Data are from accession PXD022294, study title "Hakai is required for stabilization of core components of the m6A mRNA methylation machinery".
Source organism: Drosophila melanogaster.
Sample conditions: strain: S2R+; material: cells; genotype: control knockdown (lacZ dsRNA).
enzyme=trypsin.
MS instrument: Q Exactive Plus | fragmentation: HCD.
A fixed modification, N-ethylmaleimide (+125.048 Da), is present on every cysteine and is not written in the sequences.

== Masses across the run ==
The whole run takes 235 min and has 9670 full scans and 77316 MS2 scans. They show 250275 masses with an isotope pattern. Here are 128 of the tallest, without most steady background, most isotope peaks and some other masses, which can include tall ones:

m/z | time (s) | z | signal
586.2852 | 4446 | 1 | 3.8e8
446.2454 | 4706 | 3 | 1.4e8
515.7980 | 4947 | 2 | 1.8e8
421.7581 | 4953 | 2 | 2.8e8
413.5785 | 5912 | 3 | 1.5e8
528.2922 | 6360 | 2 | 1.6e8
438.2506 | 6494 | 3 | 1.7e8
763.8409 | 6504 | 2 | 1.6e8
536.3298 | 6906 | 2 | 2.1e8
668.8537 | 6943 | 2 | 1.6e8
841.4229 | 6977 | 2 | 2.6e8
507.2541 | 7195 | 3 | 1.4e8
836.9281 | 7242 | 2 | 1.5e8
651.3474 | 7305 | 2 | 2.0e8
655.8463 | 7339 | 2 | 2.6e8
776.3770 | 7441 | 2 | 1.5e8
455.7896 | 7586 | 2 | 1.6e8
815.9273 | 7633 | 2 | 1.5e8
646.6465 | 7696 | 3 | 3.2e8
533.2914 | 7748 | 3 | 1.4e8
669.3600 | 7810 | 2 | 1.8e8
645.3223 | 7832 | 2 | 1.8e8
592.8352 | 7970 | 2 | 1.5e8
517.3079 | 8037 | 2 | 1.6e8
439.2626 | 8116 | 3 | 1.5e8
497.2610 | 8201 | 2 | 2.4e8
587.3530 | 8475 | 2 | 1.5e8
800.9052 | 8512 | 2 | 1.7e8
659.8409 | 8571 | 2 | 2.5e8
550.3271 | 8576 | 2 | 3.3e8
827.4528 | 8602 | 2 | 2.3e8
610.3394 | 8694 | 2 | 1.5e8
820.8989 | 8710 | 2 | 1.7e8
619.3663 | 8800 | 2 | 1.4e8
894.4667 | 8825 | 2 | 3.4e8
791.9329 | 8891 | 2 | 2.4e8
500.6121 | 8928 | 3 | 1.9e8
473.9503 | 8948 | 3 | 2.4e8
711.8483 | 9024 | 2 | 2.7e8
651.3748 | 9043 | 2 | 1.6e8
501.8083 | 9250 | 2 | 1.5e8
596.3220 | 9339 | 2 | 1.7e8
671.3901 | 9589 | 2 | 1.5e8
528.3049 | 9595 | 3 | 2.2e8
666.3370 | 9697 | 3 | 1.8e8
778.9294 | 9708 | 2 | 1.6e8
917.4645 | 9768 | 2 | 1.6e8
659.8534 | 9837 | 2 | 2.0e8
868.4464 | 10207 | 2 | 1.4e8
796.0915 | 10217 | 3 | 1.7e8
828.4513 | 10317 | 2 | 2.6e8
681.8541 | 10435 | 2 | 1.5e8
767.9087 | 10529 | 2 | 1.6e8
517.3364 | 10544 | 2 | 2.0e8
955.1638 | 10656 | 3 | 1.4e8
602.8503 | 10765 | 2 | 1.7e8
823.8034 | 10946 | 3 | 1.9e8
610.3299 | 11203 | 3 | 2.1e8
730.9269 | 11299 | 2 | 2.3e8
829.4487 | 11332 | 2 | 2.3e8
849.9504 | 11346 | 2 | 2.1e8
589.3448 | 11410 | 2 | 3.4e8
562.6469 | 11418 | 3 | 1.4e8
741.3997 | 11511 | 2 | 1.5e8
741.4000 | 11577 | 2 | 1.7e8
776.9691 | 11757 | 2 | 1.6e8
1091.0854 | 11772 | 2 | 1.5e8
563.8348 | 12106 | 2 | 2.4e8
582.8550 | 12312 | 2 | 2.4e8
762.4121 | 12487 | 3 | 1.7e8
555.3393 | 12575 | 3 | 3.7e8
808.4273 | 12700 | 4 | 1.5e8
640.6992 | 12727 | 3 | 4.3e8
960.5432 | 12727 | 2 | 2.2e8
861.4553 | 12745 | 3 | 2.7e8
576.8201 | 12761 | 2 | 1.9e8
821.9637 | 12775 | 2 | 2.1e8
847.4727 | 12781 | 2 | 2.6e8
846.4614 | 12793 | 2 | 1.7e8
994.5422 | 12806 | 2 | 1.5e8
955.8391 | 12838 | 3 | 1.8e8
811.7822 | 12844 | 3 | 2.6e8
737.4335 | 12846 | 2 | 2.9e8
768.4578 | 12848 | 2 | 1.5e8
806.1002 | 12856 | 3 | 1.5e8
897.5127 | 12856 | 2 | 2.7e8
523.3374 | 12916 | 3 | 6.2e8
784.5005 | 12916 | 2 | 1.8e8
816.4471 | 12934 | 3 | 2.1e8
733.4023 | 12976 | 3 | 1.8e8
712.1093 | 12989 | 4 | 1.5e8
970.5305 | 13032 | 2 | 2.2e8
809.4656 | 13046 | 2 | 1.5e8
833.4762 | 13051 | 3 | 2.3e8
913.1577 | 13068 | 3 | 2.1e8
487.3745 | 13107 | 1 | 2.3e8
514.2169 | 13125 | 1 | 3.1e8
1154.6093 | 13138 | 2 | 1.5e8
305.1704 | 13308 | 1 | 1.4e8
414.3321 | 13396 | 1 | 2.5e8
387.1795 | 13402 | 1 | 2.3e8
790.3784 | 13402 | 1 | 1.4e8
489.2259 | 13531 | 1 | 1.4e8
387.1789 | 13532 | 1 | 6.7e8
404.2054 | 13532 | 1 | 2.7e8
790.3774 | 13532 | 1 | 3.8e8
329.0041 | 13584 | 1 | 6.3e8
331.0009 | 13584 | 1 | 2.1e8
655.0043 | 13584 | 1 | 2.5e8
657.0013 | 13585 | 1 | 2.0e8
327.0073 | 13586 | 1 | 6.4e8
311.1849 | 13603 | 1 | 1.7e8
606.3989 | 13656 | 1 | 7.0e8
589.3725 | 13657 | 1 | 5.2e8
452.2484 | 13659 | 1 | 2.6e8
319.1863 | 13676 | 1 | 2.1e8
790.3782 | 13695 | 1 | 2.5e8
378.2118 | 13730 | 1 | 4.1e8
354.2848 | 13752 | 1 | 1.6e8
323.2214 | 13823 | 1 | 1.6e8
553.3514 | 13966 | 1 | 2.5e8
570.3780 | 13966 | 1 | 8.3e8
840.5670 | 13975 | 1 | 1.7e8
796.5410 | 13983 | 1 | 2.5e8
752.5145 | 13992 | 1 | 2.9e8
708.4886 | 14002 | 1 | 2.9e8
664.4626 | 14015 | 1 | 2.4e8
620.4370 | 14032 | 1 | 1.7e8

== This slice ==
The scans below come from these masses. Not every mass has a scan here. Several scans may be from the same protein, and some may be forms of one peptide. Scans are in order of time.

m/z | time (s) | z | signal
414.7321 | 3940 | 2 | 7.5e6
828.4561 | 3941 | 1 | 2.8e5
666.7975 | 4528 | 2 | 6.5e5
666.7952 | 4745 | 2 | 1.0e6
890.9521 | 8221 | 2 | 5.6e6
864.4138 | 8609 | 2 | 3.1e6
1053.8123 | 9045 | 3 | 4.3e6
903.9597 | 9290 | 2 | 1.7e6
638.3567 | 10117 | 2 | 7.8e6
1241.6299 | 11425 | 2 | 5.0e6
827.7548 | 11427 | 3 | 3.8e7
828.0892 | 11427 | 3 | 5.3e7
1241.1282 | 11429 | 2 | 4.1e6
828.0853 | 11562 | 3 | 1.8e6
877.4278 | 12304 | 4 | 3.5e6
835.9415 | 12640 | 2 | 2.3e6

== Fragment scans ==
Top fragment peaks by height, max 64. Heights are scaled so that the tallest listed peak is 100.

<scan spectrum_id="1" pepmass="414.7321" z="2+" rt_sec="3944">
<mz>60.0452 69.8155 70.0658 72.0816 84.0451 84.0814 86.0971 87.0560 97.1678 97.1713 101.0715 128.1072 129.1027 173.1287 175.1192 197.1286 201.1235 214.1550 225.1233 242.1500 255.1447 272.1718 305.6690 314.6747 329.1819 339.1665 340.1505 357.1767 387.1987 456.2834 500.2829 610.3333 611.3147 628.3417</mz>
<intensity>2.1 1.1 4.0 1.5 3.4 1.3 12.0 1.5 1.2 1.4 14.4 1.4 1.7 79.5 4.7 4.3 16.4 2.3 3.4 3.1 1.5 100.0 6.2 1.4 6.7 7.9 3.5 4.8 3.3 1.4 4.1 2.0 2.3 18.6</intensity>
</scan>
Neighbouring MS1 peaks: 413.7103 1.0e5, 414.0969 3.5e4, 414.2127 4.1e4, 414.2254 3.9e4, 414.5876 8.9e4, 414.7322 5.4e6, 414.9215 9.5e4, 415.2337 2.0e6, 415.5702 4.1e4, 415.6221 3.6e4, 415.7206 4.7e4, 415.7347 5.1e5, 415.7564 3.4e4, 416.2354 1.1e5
Interpreted peaks:
mz,ion
272.1718,y2
173.1287,a2
628.3417,y5
201.1235,b2
101.0715,immonium Q
86.0971,immonium L/I
329.1819,b3
305.6690,y5-H2O 2+
357.1767,internal QID
175.1192,y1
500.2829,y4
70.0658,immonium P
84.0451,immonium Q-NH3
387.1987,y3
242.1500,internal IQ
611.3147,y5-NH3
214.1550,internal IQ-CO
60.0452,a1
610.3333,y5-H2O
255.1447,y2-NH3
314.6747,y5 2+
Best hit: SIQIDPR
Posterior probability: 0.99
Next best: none in contention

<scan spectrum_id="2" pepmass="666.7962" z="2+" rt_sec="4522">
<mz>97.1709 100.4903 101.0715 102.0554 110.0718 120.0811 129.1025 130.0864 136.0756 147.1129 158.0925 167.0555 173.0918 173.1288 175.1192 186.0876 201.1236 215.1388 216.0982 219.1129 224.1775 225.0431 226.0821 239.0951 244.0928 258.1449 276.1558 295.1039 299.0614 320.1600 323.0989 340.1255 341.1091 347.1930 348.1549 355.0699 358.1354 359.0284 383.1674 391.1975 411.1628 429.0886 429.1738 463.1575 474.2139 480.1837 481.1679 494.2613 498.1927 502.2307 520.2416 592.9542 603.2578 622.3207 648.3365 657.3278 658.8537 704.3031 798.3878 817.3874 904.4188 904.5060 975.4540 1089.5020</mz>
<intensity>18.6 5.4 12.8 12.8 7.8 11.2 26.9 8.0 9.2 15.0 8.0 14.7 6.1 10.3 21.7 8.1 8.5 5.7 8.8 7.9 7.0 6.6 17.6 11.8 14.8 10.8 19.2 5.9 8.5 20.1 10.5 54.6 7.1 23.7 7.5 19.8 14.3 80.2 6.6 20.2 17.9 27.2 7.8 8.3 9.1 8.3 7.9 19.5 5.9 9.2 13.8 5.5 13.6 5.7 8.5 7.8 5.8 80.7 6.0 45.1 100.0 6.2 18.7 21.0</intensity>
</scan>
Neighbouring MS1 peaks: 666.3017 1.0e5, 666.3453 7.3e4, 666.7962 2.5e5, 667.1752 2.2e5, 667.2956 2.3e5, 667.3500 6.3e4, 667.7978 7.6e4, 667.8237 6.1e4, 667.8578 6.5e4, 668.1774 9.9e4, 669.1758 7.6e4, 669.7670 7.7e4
Interpreted peaks:
mz,ion
904.4188,y7
704.3031,y5
340.1255,b3-H2O
817.3874,y6
175.1192,y1
1089.5020,y9
975.4540,y8
411.1628,b4-H2O
226.0821,b2-H2O
244.0928,b2
358.1354,b3
603.2578,y4
102.0554,a1
173.1288,internal SI-CO
474.2139,y3
216.0982,a2
201.1236,internal SI
186.0876,internal NA
158.0925,y1-NH3
429.1738,b4
341.1091,b3-NH3
498.1927,b5-H2O
215.1388,internal IT
Best hit: ENNASITECAR
Posterior probability: 0.99
Next best: none in contention

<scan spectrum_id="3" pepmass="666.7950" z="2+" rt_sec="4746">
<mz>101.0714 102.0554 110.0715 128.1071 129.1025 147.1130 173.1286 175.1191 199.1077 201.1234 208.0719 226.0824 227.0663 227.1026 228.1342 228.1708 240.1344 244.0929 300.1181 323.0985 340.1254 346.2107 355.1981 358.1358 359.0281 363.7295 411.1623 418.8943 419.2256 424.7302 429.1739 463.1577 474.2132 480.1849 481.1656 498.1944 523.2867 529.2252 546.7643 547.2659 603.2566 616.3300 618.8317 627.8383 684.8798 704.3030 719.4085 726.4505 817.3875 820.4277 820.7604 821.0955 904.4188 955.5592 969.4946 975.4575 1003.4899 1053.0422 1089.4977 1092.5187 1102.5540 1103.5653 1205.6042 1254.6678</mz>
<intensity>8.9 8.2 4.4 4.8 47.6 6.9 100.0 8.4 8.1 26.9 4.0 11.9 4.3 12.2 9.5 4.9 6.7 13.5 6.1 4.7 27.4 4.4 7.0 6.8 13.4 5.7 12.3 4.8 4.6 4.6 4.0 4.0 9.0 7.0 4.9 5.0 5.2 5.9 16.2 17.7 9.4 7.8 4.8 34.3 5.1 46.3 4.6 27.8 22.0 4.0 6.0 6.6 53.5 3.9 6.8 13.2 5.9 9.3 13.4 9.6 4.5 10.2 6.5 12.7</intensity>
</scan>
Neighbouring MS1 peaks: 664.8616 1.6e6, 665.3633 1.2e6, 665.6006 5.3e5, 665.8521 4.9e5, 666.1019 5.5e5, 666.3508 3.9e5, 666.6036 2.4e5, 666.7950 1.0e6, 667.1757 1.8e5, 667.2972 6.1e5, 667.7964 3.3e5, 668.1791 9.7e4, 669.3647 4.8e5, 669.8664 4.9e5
Same precursor as scan 2, but 4 min later. Shared peaks include that scan's y1, y3, y4, y5, y6, y7, y8 and y9.
Interpreted peaks:
mz,ion
904.4188,y7
704.3030,y5
340.1254,b3-H2O
817.3875,y6
244.0929,b2
1089.4977,y9
975.4575,y8
411.1623,b4-H2O
226.0824,b2-H2O
603.2566,y4
474.2132,y3
175.1191,y1
102.0554,a1
358.1358,b3
498.1944,b5-H2O
227.0663,b2-NH3
429.1739,b4
Best hit: ENNASITECAR
Posterior probability: 0.99
Next best: none in contention

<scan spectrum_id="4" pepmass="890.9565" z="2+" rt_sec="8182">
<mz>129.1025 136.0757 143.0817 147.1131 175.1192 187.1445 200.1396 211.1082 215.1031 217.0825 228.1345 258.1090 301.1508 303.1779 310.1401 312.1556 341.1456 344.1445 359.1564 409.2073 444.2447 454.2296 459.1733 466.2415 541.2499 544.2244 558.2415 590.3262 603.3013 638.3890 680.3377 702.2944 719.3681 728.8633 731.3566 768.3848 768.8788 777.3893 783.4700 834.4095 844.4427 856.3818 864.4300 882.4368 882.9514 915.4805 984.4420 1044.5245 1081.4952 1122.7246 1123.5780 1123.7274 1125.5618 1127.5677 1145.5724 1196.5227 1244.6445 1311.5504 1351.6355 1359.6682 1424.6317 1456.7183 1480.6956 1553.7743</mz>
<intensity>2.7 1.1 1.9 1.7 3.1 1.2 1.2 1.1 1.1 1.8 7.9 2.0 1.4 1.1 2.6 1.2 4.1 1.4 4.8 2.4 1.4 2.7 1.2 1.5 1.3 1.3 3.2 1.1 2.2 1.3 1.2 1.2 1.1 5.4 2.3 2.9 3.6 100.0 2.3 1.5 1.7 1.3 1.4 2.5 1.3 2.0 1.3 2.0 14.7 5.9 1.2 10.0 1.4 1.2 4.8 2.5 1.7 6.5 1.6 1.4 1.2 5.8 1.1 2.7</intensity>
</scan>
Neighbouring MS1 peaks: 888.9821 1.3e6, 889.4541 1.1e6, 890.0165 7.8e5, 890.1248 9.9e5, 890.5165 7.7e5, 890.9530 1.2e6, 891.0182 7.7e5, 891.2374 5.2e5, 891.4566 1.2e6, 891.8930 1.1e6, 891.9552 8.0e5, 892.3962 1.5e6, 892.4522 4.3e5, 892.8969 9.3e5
Interpreted peaks:
mz,ion
777.3893,y13 2+
228.1345,b2
1456.7183,y12
728.8633,y12 2+
1145.5724,y9
768.8788,y13-NH3 2+
175.1192,y1
768.3848,y13-H2O 2+
1553.7743,y13
310.1401,internal PPD
882.4368,precursor-NH3 2+
409.2073,internal PPDV
731.3566,y5
603.3013,y4
1044.5245,y8
915.4805,y7
1244.6445,y10
844.4427,y6
834.4095,y14 2+
466.2415,y3
1359.6682,y11
1127.5677,y9-H2O
200.1396,a2
680.3377,y11 2+
312.1556,internal PDV
215.1031,internal DV
136.0757,immonium Y
719.3681,b7-H2O
211.1082,b2-NH3
303.1779,y2
Best hit: LNPPDVTEALQHYQR
Posterior probability: 0.99
Next best: none in contention

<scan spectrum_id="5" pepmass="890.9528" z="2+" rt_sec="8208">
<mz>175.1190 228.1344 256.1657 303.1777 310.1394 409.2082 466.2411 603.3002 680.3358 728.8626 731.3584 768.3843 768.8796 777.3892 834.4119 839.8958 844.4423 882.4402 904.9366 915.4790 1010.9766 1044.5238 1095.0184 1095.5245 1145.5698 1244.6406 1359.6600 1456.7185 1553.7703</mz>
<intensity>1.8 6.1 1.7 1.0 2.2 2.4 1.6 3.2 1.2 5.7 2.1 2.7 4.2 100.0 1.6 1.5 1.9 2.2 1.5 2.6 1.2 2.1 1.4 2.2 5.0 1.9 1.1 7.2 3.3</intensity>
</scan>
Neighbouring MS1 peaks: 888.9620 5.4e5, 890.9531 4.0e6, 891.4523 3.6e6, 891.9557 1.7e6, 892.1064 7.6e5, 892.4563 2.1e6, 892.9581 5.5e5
The same precursor as scan 4 and at about the same time. The peaks in common include scan 4's y10, y11, y11 2+, y12, y12 2+, y13, y13 2+ and y14 2+.
Interpreted peaks:
mz,ion
777.3892,y13 2+
1456.7185,y12
228.1344,b2
728.8626,y12 2+
1145.5698,y9
768.8796,y13-NH3 2+
1553.7703,y13
603.3002,y4
768.3843,y13-H2O 2+
915.4790,y7
409.2082,internal PPDV
882.4402,precursor-NH3 2+
310.1394,internal PPD
731.3584,y5
1044.5238,y8
844.4423,y6
1244.6406,y10
175.1190,y1
834.4119,y14 2+
466.2411,y3
680.3358,y11 2+
1359.6600,y11
303.1777,y2
Best hit: LNPPDVTEALQHYQR
Posterior probability: 0.99
Next best: none in contention

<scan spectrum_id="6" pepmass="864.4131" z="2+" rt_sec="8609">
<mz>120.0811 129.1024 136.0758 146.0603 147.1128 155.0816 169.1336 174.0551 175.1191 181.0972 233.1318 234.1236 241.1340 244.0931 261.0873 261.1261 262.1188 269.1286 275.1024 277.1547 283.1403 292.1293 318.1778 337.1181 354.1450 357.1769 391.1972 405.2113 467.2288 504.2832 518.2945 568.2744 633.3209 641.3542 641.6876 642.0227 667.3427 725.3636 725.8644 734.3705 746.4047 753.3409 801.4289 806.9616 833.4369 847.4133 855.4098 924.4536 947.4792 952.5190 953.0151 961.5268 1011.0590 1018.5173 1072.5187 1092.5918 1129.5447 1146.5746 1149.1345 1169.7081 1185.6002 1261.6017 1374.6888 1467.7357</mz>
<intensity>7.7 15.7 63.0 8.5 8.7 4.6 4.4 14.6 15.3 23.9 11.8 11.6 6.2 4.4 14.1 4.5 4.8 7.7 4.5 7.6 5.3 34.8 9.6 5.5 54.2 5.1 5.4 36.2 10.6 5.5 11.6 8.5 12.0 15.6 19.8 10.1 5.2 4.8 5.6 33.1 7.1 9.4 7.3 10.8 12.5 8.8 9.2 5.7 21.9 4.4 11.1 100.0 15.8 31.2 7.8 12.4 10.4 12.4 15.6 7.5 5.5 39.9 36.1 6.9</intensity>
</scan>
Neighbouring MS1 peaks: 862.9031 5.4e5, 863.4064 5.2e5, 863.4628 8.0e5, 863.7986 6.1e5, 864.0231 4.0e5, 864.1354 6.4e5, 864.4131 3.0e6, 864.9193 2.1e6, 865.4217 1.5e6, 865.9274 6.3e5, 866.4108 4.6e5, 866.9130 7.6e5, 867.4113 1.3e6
Interpreted peaks:
mz,ion
136.0758,immonium Y
354.1450,b2
1261.6017,y12
405.2113,y4
1374.6888,y13
1018.5173,y10
947.4792,y9
129.1024,y1-H2O
833.4369,y8
1146.5746,y11
633.3209,y6
518.2945,y5
467.2288,b3
1129.5447,y11-NH3
318.1778,y3
855.4098,precursor-H2O 2+
147.1128,y1
746.4047,y7
357.1769,internal LDQ
244.0931,internal DQ
Best hit: YW[Trp->Kynurenin]LDQANSLDLSGNK
Posterior probability: 0.90
Next best: none in contention

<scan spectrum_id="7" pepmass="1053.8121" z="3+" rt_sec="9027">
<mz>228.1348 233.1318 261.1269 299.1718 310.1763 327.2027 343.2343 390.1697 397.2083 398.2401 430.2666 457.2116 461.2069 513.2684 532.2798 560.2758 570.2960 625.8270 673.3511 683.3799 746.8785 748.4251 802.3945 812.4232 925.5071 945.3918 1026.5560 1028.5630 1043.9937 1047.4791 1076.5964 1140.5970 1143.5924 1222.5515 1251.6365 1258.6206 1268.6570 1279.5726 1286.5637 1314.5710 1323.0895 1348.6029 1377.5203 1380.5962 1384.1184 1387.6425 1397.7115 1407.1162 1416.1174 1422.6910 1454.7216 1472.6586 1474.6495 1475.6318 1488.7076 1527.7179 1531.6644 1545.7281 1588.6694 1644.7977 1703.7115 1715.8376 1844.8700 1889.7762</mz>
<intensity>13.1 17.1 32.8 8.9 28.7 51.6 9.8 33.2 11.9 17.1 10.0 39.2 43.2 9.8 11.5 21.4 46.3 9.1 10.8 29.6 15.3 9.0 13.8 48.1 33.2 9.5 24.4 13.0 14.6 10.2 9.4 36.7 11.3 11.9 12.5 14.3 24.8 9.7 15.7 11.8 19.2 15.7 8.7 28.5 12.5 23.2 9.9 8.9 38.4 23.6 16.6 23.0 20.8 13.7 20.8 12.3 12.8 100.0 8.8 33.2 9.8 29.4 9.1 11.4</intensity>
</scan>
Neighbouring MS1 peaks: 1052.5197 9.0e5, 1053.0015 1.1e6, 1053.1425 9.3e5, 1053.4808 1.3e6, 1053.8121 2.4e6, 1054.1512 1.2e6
Interpreted peaks:
mz,ion
327.2027,b3
812.4232,y6
570.2960,y4
457.2116,y3
1416.1174,y26 2+
1140.5970,y9
925.5071,y7
261.1269,internal LM[Oxidation]
683.3799,y5
310.1763,y2
1380.5962,y25 2+
1268.6570,y10
1026.5560,y8
1472.6586,y27 2+
1474.6495,b14
1323.0895,y24 2+
233.1318,internal LM[Oxidation]-CO
398.2401,b4
1454.7216,y12
1286.5637,b12
1348.6029,y25-CH4SO 2+
228.1348,internal NL
1531.6644,b15
1384.1184,y26-CH4SO 2+
1251.6365,y10-NH3
1222.5515,y22 2+
1314.5710,y24-NH3 2+
1889.7762,b19
1047.4791,precursor-NH3 3+
1397.7115,y11
1703.7115,b17
513.2684,b5
1279.5726,y23 2+
945.3918,b19 2+
1076.5964,y9-CH4SO
625.8270,y10-H2O 2+
748.4251,y6-CH4SO
1407.1162,y26-H2O 2+
299.1718,internal NLA
Best hit: VNLADSNGERDDTSGGDGEQNTLEILM[Oxidation]YK isolated at M+2
Posterior probability: 0.99
Next best: none in contention

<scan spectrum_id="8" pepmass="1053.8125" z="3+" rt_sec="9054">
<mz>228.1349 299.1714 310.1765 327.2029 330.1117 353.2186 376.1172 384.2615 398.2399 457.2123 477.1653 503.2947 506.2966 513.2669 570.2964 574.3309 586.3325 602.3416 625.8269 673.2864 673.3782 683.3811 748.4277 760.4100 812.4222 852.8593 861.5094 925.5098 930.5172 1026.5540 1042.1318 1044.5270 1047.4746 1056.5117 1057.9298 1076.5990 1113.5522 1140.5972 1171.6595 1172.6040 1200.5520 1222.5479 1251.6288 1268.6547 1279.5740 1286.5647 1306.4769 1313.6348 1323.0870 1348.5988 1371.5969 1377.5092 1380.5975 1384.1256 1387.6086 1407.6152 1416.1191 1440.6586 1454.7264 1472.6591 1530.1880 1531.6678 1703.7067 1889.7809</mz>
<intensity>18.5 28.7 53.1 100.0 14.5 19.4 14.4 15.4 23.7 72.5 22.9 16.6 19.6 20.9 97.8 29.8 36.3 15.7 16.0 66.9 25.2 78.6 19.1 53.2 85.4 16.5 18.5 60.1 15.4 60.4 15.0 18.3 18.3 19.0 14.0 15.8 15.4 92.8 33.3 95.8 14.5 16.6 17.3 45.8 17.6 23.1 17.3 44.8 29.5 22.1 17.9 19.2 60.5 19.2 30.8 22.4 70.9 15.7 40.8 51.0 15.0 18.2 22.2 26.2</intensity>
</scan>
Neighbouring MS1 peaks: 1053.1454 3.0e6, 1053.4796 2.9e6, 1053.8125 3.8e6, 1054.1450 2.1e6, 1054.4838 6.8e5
Interpreted peaks:
mz,ion
327.2029,b3
570.2964,y4
1140.5972,y9
812.4222,y6
683.3811,y5
457.2123,y3
1416.1191,y26 2+
1380.5975,y25 2+
1026.5540,y8
925.5098,y7
310.1765,y2
1472.6591,y27 2+
1268.6547,y10
1454.7264,y12
1387.6086,b13
1323.0870,y24 2+
299.1714,internal NLA
1889.7809,b19
398.2399,b4
1286.5647,b12
1407.6152,y26-NH3 2+
1703.7067,b17
1348.5988,y25-CH4SO 2+
513.2669,b5
506.2966,y4-CH4SO
1384.1256,y26-CH4SO 2+
748.4277,y6-CH4SO
1056.5117,b10
228.1349,internal NL
861.5094,y7-CH4SO
1047.4746,precursor-NH3 3+
1531.6678,b15
1371.5969,y25-H2O 2+
1279.5740,y23 2+
1251.6288,y10-NH3
1222.5479,y22 2+
625.8269,y10-H2O 2+
1076.5990,y9-CH4SO
1440.6586,y27-CH4SO 2+
1057.9298,b21-NH3 2+
Best hit: VNLADSNGERDDTSGGDGEQNTLEILM[Oxidation]YK isolated at M+2
Posterior probability: 0.99
Next best: none in contention

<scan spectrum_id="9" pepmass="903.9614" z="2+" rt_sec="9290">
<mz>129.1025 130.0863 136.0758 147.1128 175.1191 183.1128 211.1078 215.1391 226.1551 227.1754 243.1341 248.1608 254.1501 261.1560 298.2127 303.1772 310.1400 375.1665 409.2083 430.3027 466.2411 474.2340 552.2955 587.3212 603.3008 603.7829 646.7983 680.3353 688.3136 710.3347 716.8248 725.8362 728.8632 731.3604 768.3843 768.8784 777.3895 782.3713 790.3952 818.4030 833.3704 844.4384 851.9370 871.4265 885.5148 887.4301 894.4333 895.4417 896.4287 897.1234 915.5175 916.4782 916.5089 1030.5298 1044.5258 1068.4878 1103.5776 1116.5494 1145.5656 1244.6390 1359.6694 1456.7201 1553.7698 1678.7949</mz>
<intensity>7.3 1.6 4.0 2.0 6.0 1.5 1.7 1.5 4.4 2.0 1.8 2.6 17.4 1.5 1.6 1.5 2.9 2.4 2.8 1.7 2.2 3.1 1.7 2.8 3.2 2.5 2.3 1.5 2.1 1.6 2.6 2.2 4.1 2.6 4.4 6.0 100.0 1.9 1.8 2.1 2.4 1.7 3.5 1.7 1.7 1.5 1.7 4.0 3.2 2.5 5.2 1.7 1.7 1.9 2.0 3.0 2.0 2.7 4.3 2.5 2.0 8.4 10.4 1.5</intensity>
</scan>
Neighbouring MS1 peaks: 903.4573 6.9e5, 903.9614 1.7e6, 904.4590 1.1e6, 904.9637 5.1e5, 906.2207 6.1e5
Compared with scan 4, the neutral mass is about 26.01 Da heavier. Recurring here: that scan's y9, y10, y11, y11 2+, y12, y12 2+, y13 and y13 2+. Moved by the same mass: scan 4's b2 to 254.1501.
Interpreted peaks:
mz,ion
777.3895,y13 2+
254.1501,b2
1553.7698,y13
1456.7201,y12
768.8784,y13-NH3 2+
175.1191,y1
768.3843,y13-H2O 2+
226.1551,a2
1145.5656,y9
728.8632,y12 2+
895.4417,precursor-NH3 2+
136.0758,immonium Y
603.3008,y4
310.1400,internal PPD
409.2083,internal PPDV
731.3604,y5
1244.6390,y10
466.2411,y3
1359.6694,y11
1044.5258,y8
844.4384,y6
303.1772,y2
680.3353,y11 2+
Best hit: [Delta:H(2)C(2)]-LNPPDVTEALQHYQR
Posterior probability: 0.85
Next best: none in contention

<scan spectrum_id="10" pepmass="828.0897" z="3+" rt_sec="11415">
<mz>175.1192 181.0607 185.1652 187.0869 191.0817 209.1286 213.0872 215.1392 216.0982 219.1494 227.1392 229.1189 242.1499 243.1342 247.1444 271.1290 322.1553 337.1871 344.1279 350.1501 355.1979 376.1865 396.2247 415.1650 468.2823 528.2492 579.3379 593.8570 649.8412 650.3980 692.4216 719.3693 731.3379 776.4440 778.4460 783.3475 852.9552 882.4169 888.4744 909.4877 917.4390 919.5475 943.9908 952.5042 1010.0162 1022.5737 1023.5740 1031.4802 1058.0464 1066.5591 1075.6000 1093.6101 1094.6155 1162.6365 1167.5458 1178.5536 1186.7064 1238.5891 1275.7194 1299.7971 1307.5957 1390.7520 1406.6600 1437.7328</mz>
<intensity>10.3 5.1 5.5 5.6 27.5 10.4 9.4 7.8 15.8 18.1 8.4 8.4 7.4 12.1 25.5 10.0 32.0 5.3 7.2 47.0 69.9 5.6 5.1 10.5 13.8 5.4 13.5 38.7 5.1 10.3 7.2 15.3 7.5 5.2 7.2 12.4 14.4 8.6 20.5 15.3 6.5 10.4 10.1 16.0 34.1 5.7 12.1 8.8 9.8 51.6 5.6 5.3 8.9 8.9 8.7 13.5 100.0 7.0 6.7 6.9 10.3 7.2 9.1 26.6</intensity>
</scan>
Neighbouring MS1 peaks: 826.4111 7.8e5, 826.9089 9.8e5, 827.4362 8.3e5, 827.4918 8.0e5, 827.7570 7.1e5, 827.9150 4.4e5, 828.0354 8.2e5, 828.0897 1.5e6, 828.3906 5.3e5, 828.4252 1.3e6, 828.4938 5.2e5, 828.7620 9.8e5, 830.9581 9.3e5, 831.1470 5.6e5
Interpreted peaks:
mz,ion
1066.5591,y19 2+
350.1501,b2
1010.0162,y18 2+
322.1553,a2
888.4744,y16 2+
952.5042,y17 2+
852.9552,y15 2+
175.1192,y1
943.9908,y17-NH3 2+
1058.0464,y19-NH3 2+
1406.6600,b12
1162.6365,y10
1390.7520,y12
1275.7194,y11
917.4390,b16 2+
1075.6000,y9
776.4440,y6
Best hit: YWLDQANSLDLSGNKQVFNLR isolated at M+1
Posterior probability: 0.99
Next best: none in contention

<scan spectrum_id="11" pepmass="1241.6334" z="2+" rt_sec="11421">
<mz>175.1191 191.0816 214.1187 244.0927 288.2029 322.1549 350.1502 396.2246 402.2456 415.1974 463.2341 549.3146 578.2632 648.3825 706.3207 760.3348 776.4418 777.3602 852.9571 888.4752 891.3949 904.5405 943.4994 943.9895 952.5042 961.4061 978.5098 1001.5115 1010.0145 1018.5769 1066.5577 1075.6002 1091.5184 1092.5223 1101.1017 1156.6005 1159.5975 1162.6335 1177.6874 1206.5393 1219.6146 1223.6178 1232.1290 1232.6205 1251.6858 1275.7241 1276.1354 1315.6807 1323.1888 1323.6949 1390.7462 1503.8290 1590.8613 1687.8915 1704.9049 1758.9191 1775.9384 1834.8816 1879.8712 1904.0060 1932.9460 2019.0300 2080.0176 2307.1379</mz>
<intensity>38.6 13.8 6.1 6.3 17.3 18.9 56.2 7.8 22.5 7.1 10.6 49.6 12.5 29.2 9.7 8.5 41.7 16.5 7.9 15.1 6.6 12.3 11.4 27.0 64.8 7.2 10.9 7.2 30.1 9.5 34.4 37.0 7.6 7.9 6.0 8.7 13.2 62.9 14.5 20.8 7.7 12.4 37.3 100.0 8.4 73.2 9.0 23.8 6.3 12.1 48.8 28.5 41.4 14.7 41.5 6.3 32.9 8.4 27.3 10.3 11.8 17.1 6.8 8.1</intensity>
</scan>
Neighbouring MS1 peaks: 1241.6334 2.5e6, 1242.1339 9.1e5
Interpreted peaks:
mz,ion
1232.6205,precursor-NH3 2+
1275.7241,y11
952.5042,y17 2+
1162.6335,y10
350.1502,b2
549.3146,y4
1390.7462,y12
776.4418,y6
1704.9049,y15
1590.8613,y14
175.1191,y1
1232.1290,precursor-H2O 2+
1075.6002,y9
1066.5577,y19 2+
1775.9384,y16
1010.0145,y18 2+
648.3825,y5
1503.8290,y13
943.9895,y17-NH3 2+
402.2456,y3
1206.5393,b10
322.1549,a2
288.2029,y2
2019.0300,y18
777.3602,b6
888.4752,y16 2+
1687.8915,y15-NH3
1159.5975,y20 2+
578.2632,b4
904.5405,y7
1932.9460,b17
943.4994,y17-H2O 2+
463.2341,b3
1904.0060,y17
706.3207,b5
1018.5769,y8
760.3348,b6-NH3
2307.1379,b20
852.9571,y15 2+
1092.5223,b9 13C
1091.5184,b9
961.4061,b8-NH3
1001.5115,y18-NH3 2+
415.1974,internal WLD
2080.0176,b18
891.3949,b7
1758.9191,y16-NH3
244.0927,internal DQ
Best hit: YWLDQANSLDLSGNKQVFNLR isolated at M+1
Posterior probability: 0.99
Next best: none in contention

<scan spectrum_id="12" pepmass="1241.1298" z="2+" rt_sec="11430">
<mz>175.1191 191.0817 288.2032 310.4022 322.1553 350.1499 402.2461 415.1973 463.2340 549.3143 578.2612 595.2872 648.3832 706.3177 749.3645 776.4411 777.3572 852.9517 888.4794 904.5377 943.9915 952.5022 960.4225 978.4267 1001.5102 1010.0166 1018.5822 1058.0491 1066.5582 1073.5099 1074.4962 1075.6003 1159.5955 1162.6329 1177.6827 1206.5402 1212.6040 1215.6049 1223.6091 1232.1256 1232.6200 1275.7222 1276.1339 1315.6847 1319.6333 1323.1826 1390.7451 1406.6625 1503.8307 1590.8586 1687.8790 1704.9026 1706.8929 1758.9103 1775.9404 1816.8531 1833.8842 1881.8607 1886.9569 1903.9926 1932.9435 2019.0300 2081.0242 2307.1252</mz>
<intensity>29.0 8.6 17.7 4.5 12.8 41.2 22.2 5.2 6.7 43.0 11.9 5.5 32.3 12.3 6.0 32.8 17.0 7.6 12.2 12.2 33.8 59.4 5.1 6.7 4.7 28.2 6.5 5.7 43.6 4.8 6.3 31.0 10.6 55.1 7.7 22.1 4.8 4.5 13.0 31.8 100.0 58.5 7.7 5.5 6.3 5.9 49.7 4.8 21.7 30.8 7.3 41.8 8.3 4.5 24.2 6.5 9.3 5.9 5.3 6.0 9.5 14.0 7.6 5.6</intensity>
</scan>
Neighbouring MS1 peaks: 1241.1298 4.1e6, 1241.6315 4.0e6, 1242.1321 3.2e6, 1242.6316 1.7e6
Interpreted peaks:
mz,ion
1232.6200,precursor-NH3 2+
952.5022,y17 2+
1275.7222,y11
1162.6329,y10
1390.7451,y12
1066.5582,y19 2+
549.3143,y4
1704.9026,y15
350.1499,b2
943.9915,y17-NH3 2+
776.4411,y6
648.3832,y5
1232.1256,precursor-H2O 2+
1075.6003,y9
1590.8586,y14
175.1191,y1
1010.0166,y18 2+
1775.9404,y16
402.2461,y3
1206.5402,b10
1503.8307,y13
288.2032,y2
777.3572,b6
2019.0300,y18
322.1553,a2
706.3177,b5
904.5377,y7
888.4794,y16 2+
578.2612,b4
1159.5955,y20 2+
1932.9435,b17
1833.8842,b16
852.9517,y15 2+
1687.8790,y15-NH3
463.2340,b3
978.4267,b8
1018.5822,y8
1816.8531,b16-NH3
1319.6333,b11
1074.4962,b9-NH3
1903.9926,y17
749.3645,a6
1058.0491,y19-NH3 2+
2307.1252,b20
1886.9569,y17-NH3
415.1973,internal WLD
960.4225,b8-H2O
1406.6625,b12
1073.5099,b9-H2O
1001.5102,y18-NH3 2+
1758.9103,y16-NH3
Best hit: YWLDQANSLDLSGNKQVFNLR
Posterior probability: 0.99
Next best: none in contention

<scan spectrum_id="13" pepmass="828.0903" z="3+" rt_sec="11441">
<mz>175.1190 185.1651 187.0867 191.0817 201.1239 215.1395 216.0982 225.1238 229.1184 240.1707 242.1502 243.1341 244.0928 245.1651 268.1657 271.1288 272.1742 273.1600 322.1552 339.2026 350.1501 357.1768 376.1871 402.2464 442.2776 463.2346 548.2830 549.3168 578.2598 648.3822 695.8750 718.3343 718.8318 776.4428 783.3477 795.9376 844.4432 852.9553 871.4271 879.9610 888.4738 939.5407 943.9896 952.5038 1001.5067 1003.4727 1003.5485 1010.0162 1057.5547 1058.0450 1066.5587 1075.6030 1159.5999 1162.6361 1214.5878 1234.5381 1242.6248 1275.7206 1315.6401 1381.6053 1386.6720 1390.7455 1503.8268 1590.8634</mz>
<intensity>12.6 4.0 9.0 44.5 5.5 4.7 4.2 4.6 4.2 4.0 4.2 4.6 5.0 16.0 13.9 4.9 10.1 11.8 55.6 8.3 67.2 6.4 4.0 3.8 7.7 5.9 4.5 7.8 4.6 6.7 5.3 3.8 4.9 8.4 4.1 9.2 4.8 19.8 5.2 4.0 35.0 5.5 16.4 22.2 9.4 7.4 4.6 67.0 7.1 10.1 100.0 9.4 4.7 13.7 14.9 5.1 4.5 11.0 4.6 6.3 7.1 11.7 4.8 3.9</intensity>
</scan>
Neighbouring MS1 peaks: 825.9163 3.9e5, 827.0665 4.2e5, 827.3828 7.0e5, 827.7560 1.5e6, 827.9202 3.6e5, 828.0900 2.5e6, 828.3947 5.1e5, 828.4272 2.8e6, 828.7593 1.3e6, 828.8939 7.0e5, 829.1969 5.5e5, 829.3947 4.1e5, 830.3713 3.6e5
Interpreted peaks:
mz,ion
1066.5587,y19 2+
350.1501,b2
1010.0162,y18 2+
322.1552,a2
888.4738,y16 2+
952.5038,y17 2+
852.9553,y15 2+
943.9896,y17-NH3 2+
1162.6361,y10
175.1190,y1
1390.7455,y12
1275.7206,y11
1058.0450,y19-NH3 2+
1075.6030,y9
1001.5067,y18-NH3 2+
795.9376,y14 2+
776.4428,y6
549.3168,y4
1057.5547,y19-H2O 2+
648.3822,y5
357.1768,internal LDQ
463.2346,b3
201.1239,internal SL
695.8750,y12 2+
244.0928,internal DQ
844.4432,y15-NH3 2+
1503.8268,y13
1159.5999,y20 2+
578.2598,b4
216.0982,internal DQ-CO
229.1184,internal LD
879.9610,y16-NH3 2+
1590.8634,y14
402.2464,y3
Best hit: YWLDQANSLDLSGNKQVFNLR isolated at M+1
Posterior probability: 0.99
Next best: none in contention

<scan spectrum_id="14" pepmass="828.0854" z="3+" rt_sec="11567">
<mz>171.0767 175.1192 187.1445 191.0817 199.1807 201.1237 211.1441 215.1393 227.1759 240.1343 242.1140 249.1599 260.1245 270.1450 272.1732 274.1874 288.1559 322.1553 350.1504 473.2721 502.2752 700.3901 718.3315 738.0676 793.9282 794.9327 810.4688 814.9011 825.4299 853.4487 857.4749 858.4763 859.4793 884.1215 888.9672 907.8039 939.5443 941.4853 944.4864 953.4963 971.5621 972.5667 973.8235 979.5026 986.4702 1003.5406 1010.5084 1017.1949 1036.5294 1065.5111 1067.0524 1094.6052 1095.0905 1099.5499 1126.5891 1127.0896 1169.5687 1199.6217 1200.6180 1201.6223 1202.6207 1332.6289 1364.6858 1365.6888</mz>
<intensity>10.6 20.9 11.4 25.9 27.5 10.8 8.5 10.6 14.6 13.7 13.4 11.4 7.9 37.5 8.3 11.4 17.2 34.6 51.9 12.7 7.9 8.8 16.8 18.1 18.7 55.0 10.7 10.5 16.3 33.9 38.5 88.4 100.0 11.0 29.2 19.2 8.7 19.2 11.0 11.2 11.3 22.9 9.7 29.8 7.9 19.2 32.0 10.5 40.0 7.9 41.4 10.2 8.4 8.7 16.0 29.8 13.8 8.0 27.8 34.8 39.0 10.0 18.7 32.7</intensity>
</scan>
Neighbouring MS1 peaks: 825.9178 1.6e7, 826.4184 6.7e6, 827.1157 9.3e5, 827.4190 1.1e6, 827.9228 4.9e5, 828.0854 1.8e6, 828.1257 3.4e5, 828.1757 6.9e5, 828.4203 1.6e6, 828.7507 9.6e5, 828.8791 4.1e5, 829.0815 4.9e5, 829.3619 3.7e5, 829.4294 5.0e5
Interpreted peaks:
mz,ion
350.1504,b2
1067.0524,y19 2+
322.1553,a2
853.4487,y15 2+
1010.5084,y18 2+
888.9672,y16 2+
175.1192,y1
944.4864,y17-NH3 2+
Best hit: YWLDQANSLDLSGNKQ[Deamidated]VFNLR
Posterior probability: 0.20
Next best: YWLDQAN[Deamidated]SLDLSGNKQVFNLR (confidence 0.15); YWLDQANSLDLSGN[Deamidated]KQVFNLR (confidence 0.15); YWLDQANSLDLSGNKQVFN[Deamidated]LR (confidence 0.05)
The site of the modification is ambiguous.

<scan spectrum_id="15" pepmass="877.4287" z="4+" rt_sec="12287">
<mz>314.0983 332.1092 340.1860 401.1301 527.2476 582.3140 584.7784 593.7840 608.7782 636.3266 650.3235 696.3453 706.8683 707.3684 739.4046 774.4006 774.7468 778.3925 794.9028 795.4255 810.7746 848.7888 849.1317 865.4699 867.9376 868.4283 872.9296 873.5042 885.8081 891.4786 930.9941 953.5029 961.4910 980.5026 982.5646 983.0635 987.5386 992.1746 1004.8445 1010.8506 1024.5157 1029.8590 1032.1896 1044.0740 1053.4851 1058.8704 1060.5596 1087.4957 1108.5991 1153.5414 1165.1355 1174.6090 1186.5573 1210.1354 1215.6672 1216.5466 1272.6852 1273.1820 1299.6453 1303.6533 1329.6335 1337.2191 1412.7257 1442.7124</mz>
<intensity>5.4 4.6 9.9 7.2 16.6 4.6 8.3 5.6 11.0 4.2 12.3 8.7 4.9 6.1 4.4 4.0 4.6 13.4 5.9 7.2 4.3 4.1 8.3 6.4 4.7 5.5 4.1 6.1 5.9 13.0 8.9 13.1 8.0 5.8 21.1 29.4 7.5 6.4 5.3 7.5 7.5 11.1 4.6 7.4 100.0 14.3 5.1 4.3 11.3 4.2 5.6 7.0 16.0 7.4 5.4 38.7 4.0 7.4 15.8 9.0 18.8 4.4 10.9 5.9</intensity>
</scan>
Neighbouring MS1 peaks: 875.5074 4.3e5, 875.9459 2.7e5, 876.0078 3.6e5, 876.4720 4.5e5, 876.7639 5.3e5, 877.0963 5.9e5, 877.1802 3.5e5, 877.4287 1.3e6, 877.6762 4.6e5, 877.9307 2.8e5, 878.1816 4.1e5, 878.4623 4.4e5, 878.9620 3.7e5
Interpreted peaks:
mz,ion
1058.8704,y28 3+
953.5029,y24 3+
891.4786,y22 3+
1108.5991,y18 2+
1029.8590,y27 3+
930.9941,y15 2+
987.5386,y16 2+
1010.8506,y26 3+
1273.1820,y21 2+ 13C
1044.0740,y17 2+
401.1301,b4-H2O
865.4699,y14 2+
1165.1355,y19 2+
314.0983,b3-H2O
1215.6672,y20 2+
332.1092,b3
739.4046,y18 3+
810.7746,y20 3+
848.7888,y21 3+
872.9296,precursor-NH3 4+
1272.6852,y21 2+
Best hit: DDTSGGDGEQNTLEILMYKELQARPQDVNIR isolated at M+1
Posterior probability: 0.85
Next best: none in contention

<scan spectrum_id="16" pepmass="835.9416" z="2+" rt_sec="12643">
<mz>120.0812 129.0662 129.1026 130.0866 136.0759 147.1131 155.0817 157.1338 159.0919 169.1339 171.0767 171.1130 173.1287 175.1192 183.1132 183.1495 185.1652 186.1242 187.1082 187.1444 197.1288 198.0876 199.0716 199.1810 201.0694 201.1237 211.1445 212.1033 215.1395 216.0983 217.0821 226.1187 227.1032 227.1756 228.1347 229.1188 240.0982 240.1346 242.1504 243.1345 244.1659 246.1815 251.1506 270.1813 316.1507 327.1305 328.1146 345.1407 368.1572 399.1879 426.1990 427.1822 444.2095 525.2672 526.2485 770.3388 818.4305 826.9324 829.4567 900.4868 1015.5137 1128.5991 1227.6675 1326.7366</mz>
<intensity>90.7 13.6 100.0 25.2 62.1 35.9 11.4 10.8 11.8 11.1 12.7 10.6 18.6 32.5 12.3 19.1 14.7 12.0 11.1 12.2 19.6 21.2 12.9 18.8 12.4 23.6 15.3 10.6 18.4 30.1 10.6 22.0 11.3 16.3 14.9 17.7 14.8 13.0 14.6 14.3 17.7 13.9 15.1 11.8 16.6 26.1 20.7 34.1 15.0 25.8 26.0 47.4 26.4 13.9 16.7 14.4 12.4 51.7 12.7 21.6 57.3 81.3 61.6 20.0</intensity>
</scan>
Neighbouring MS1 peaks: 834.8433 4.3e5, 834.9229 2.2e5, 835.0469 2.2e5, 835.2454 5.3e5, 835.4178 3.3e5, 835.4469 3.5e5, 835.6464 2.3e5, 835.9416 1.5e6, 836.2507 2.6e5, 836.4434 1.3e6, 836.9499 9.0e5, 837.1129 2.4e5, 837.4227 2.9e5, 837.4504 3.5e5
Interpreted peaks:
mz,ion
129.1026,y1-H2O
1128.5991,y9
1227.6675,y10
1015.5137,y8
826.9324,precursor-H2O 2+
427.1822,b4-NH3
147.1131,y1
345.1407,b3
216.0983,b2
444.2095,b4
327.1305,b3-H2O
426.1990,b4-H2O
130.0866,y1-NH3
201.1237,internal EV-CO
900.4868,y7
198.0876,b2-H2O
328.1146,b3-NH3
1326.7366,y11
199.1810,internal LL-CO
215.1395,internal EL-CO
229.1188,internal EV
526.2485,b5-NH3
316.1507,internal SEV
227.1756,internal LL
243.1345,internal EL
525.2672,b5-H2O
246.1815,y2
199.0716,b2-NH3
829.4567,y6
217.0821,internal SE
Best hit: QSEVVIDACELLVK
Posterior probability: 0.90
Next best: none in contention

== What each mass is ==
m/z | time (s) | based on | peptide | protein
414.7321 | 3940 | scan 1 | SIQIDPR | Nup358
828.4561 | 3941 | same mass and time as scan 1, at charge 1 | SIQIDPR | Nup358
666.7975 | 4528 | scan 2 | ENNASITECAR | Nup358
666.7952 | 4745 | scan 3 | ENNASITECAR | Nup358
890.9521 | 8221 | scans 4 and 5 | LNPPDVTEALQHYQR | Nup358
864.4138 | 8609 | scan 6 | YW[Trp->Kynurenin]LDQANSLDLSGNK | Nup358
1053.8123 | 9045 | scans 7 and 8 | VNLADSNGERDDTSGGDGEQNTLEILM[Oxidation]YK isolated at M+2 | Nup358
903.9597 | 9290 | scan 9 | [Delta:H(2)C(2)]-LNPPDVTEALQHYQR | Nup358
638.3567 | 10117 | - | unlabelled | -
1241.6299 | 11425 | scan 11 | YWLDQANSLDLSGNKQVFNLR isolated at M+1 | Nup358
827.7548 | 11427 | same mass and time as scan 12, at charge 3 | YWLDQANSLDLSGNKQVFNLR | Nup358
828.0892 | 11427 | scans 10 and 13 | YWLDQANSLDLSGNKQVFNLR isolated at M+1 | Nup358
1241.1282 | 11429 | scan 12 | YWLDQANSLDLSGNKQVFNLR | Nup358
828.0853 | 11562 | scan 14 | YWLDQANSLDLSGNKQ[Deamidated]VFNLR (only a guess) | Nup358, if the peptide is right
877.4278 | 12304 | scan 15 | DDTSGGDGEQNTLEILMYKELQARPQDVNIR isolated at M+1 | Nup358
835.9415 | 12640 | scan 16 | QSEVVIDACELLVK | Nup358

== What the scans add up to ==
- Scans 1, 2, 3, 4, 5, 6, 7, 8, 9, 10, 11, 12, 13, 15 and 16: 8 peptides of E3 SUMO-protein ligase RanBP2 (Nup358, A0A0B4K7J2). These scans cover residues 72-139 and 142-182 of its 2718 residues. Scan 14 may belong here too.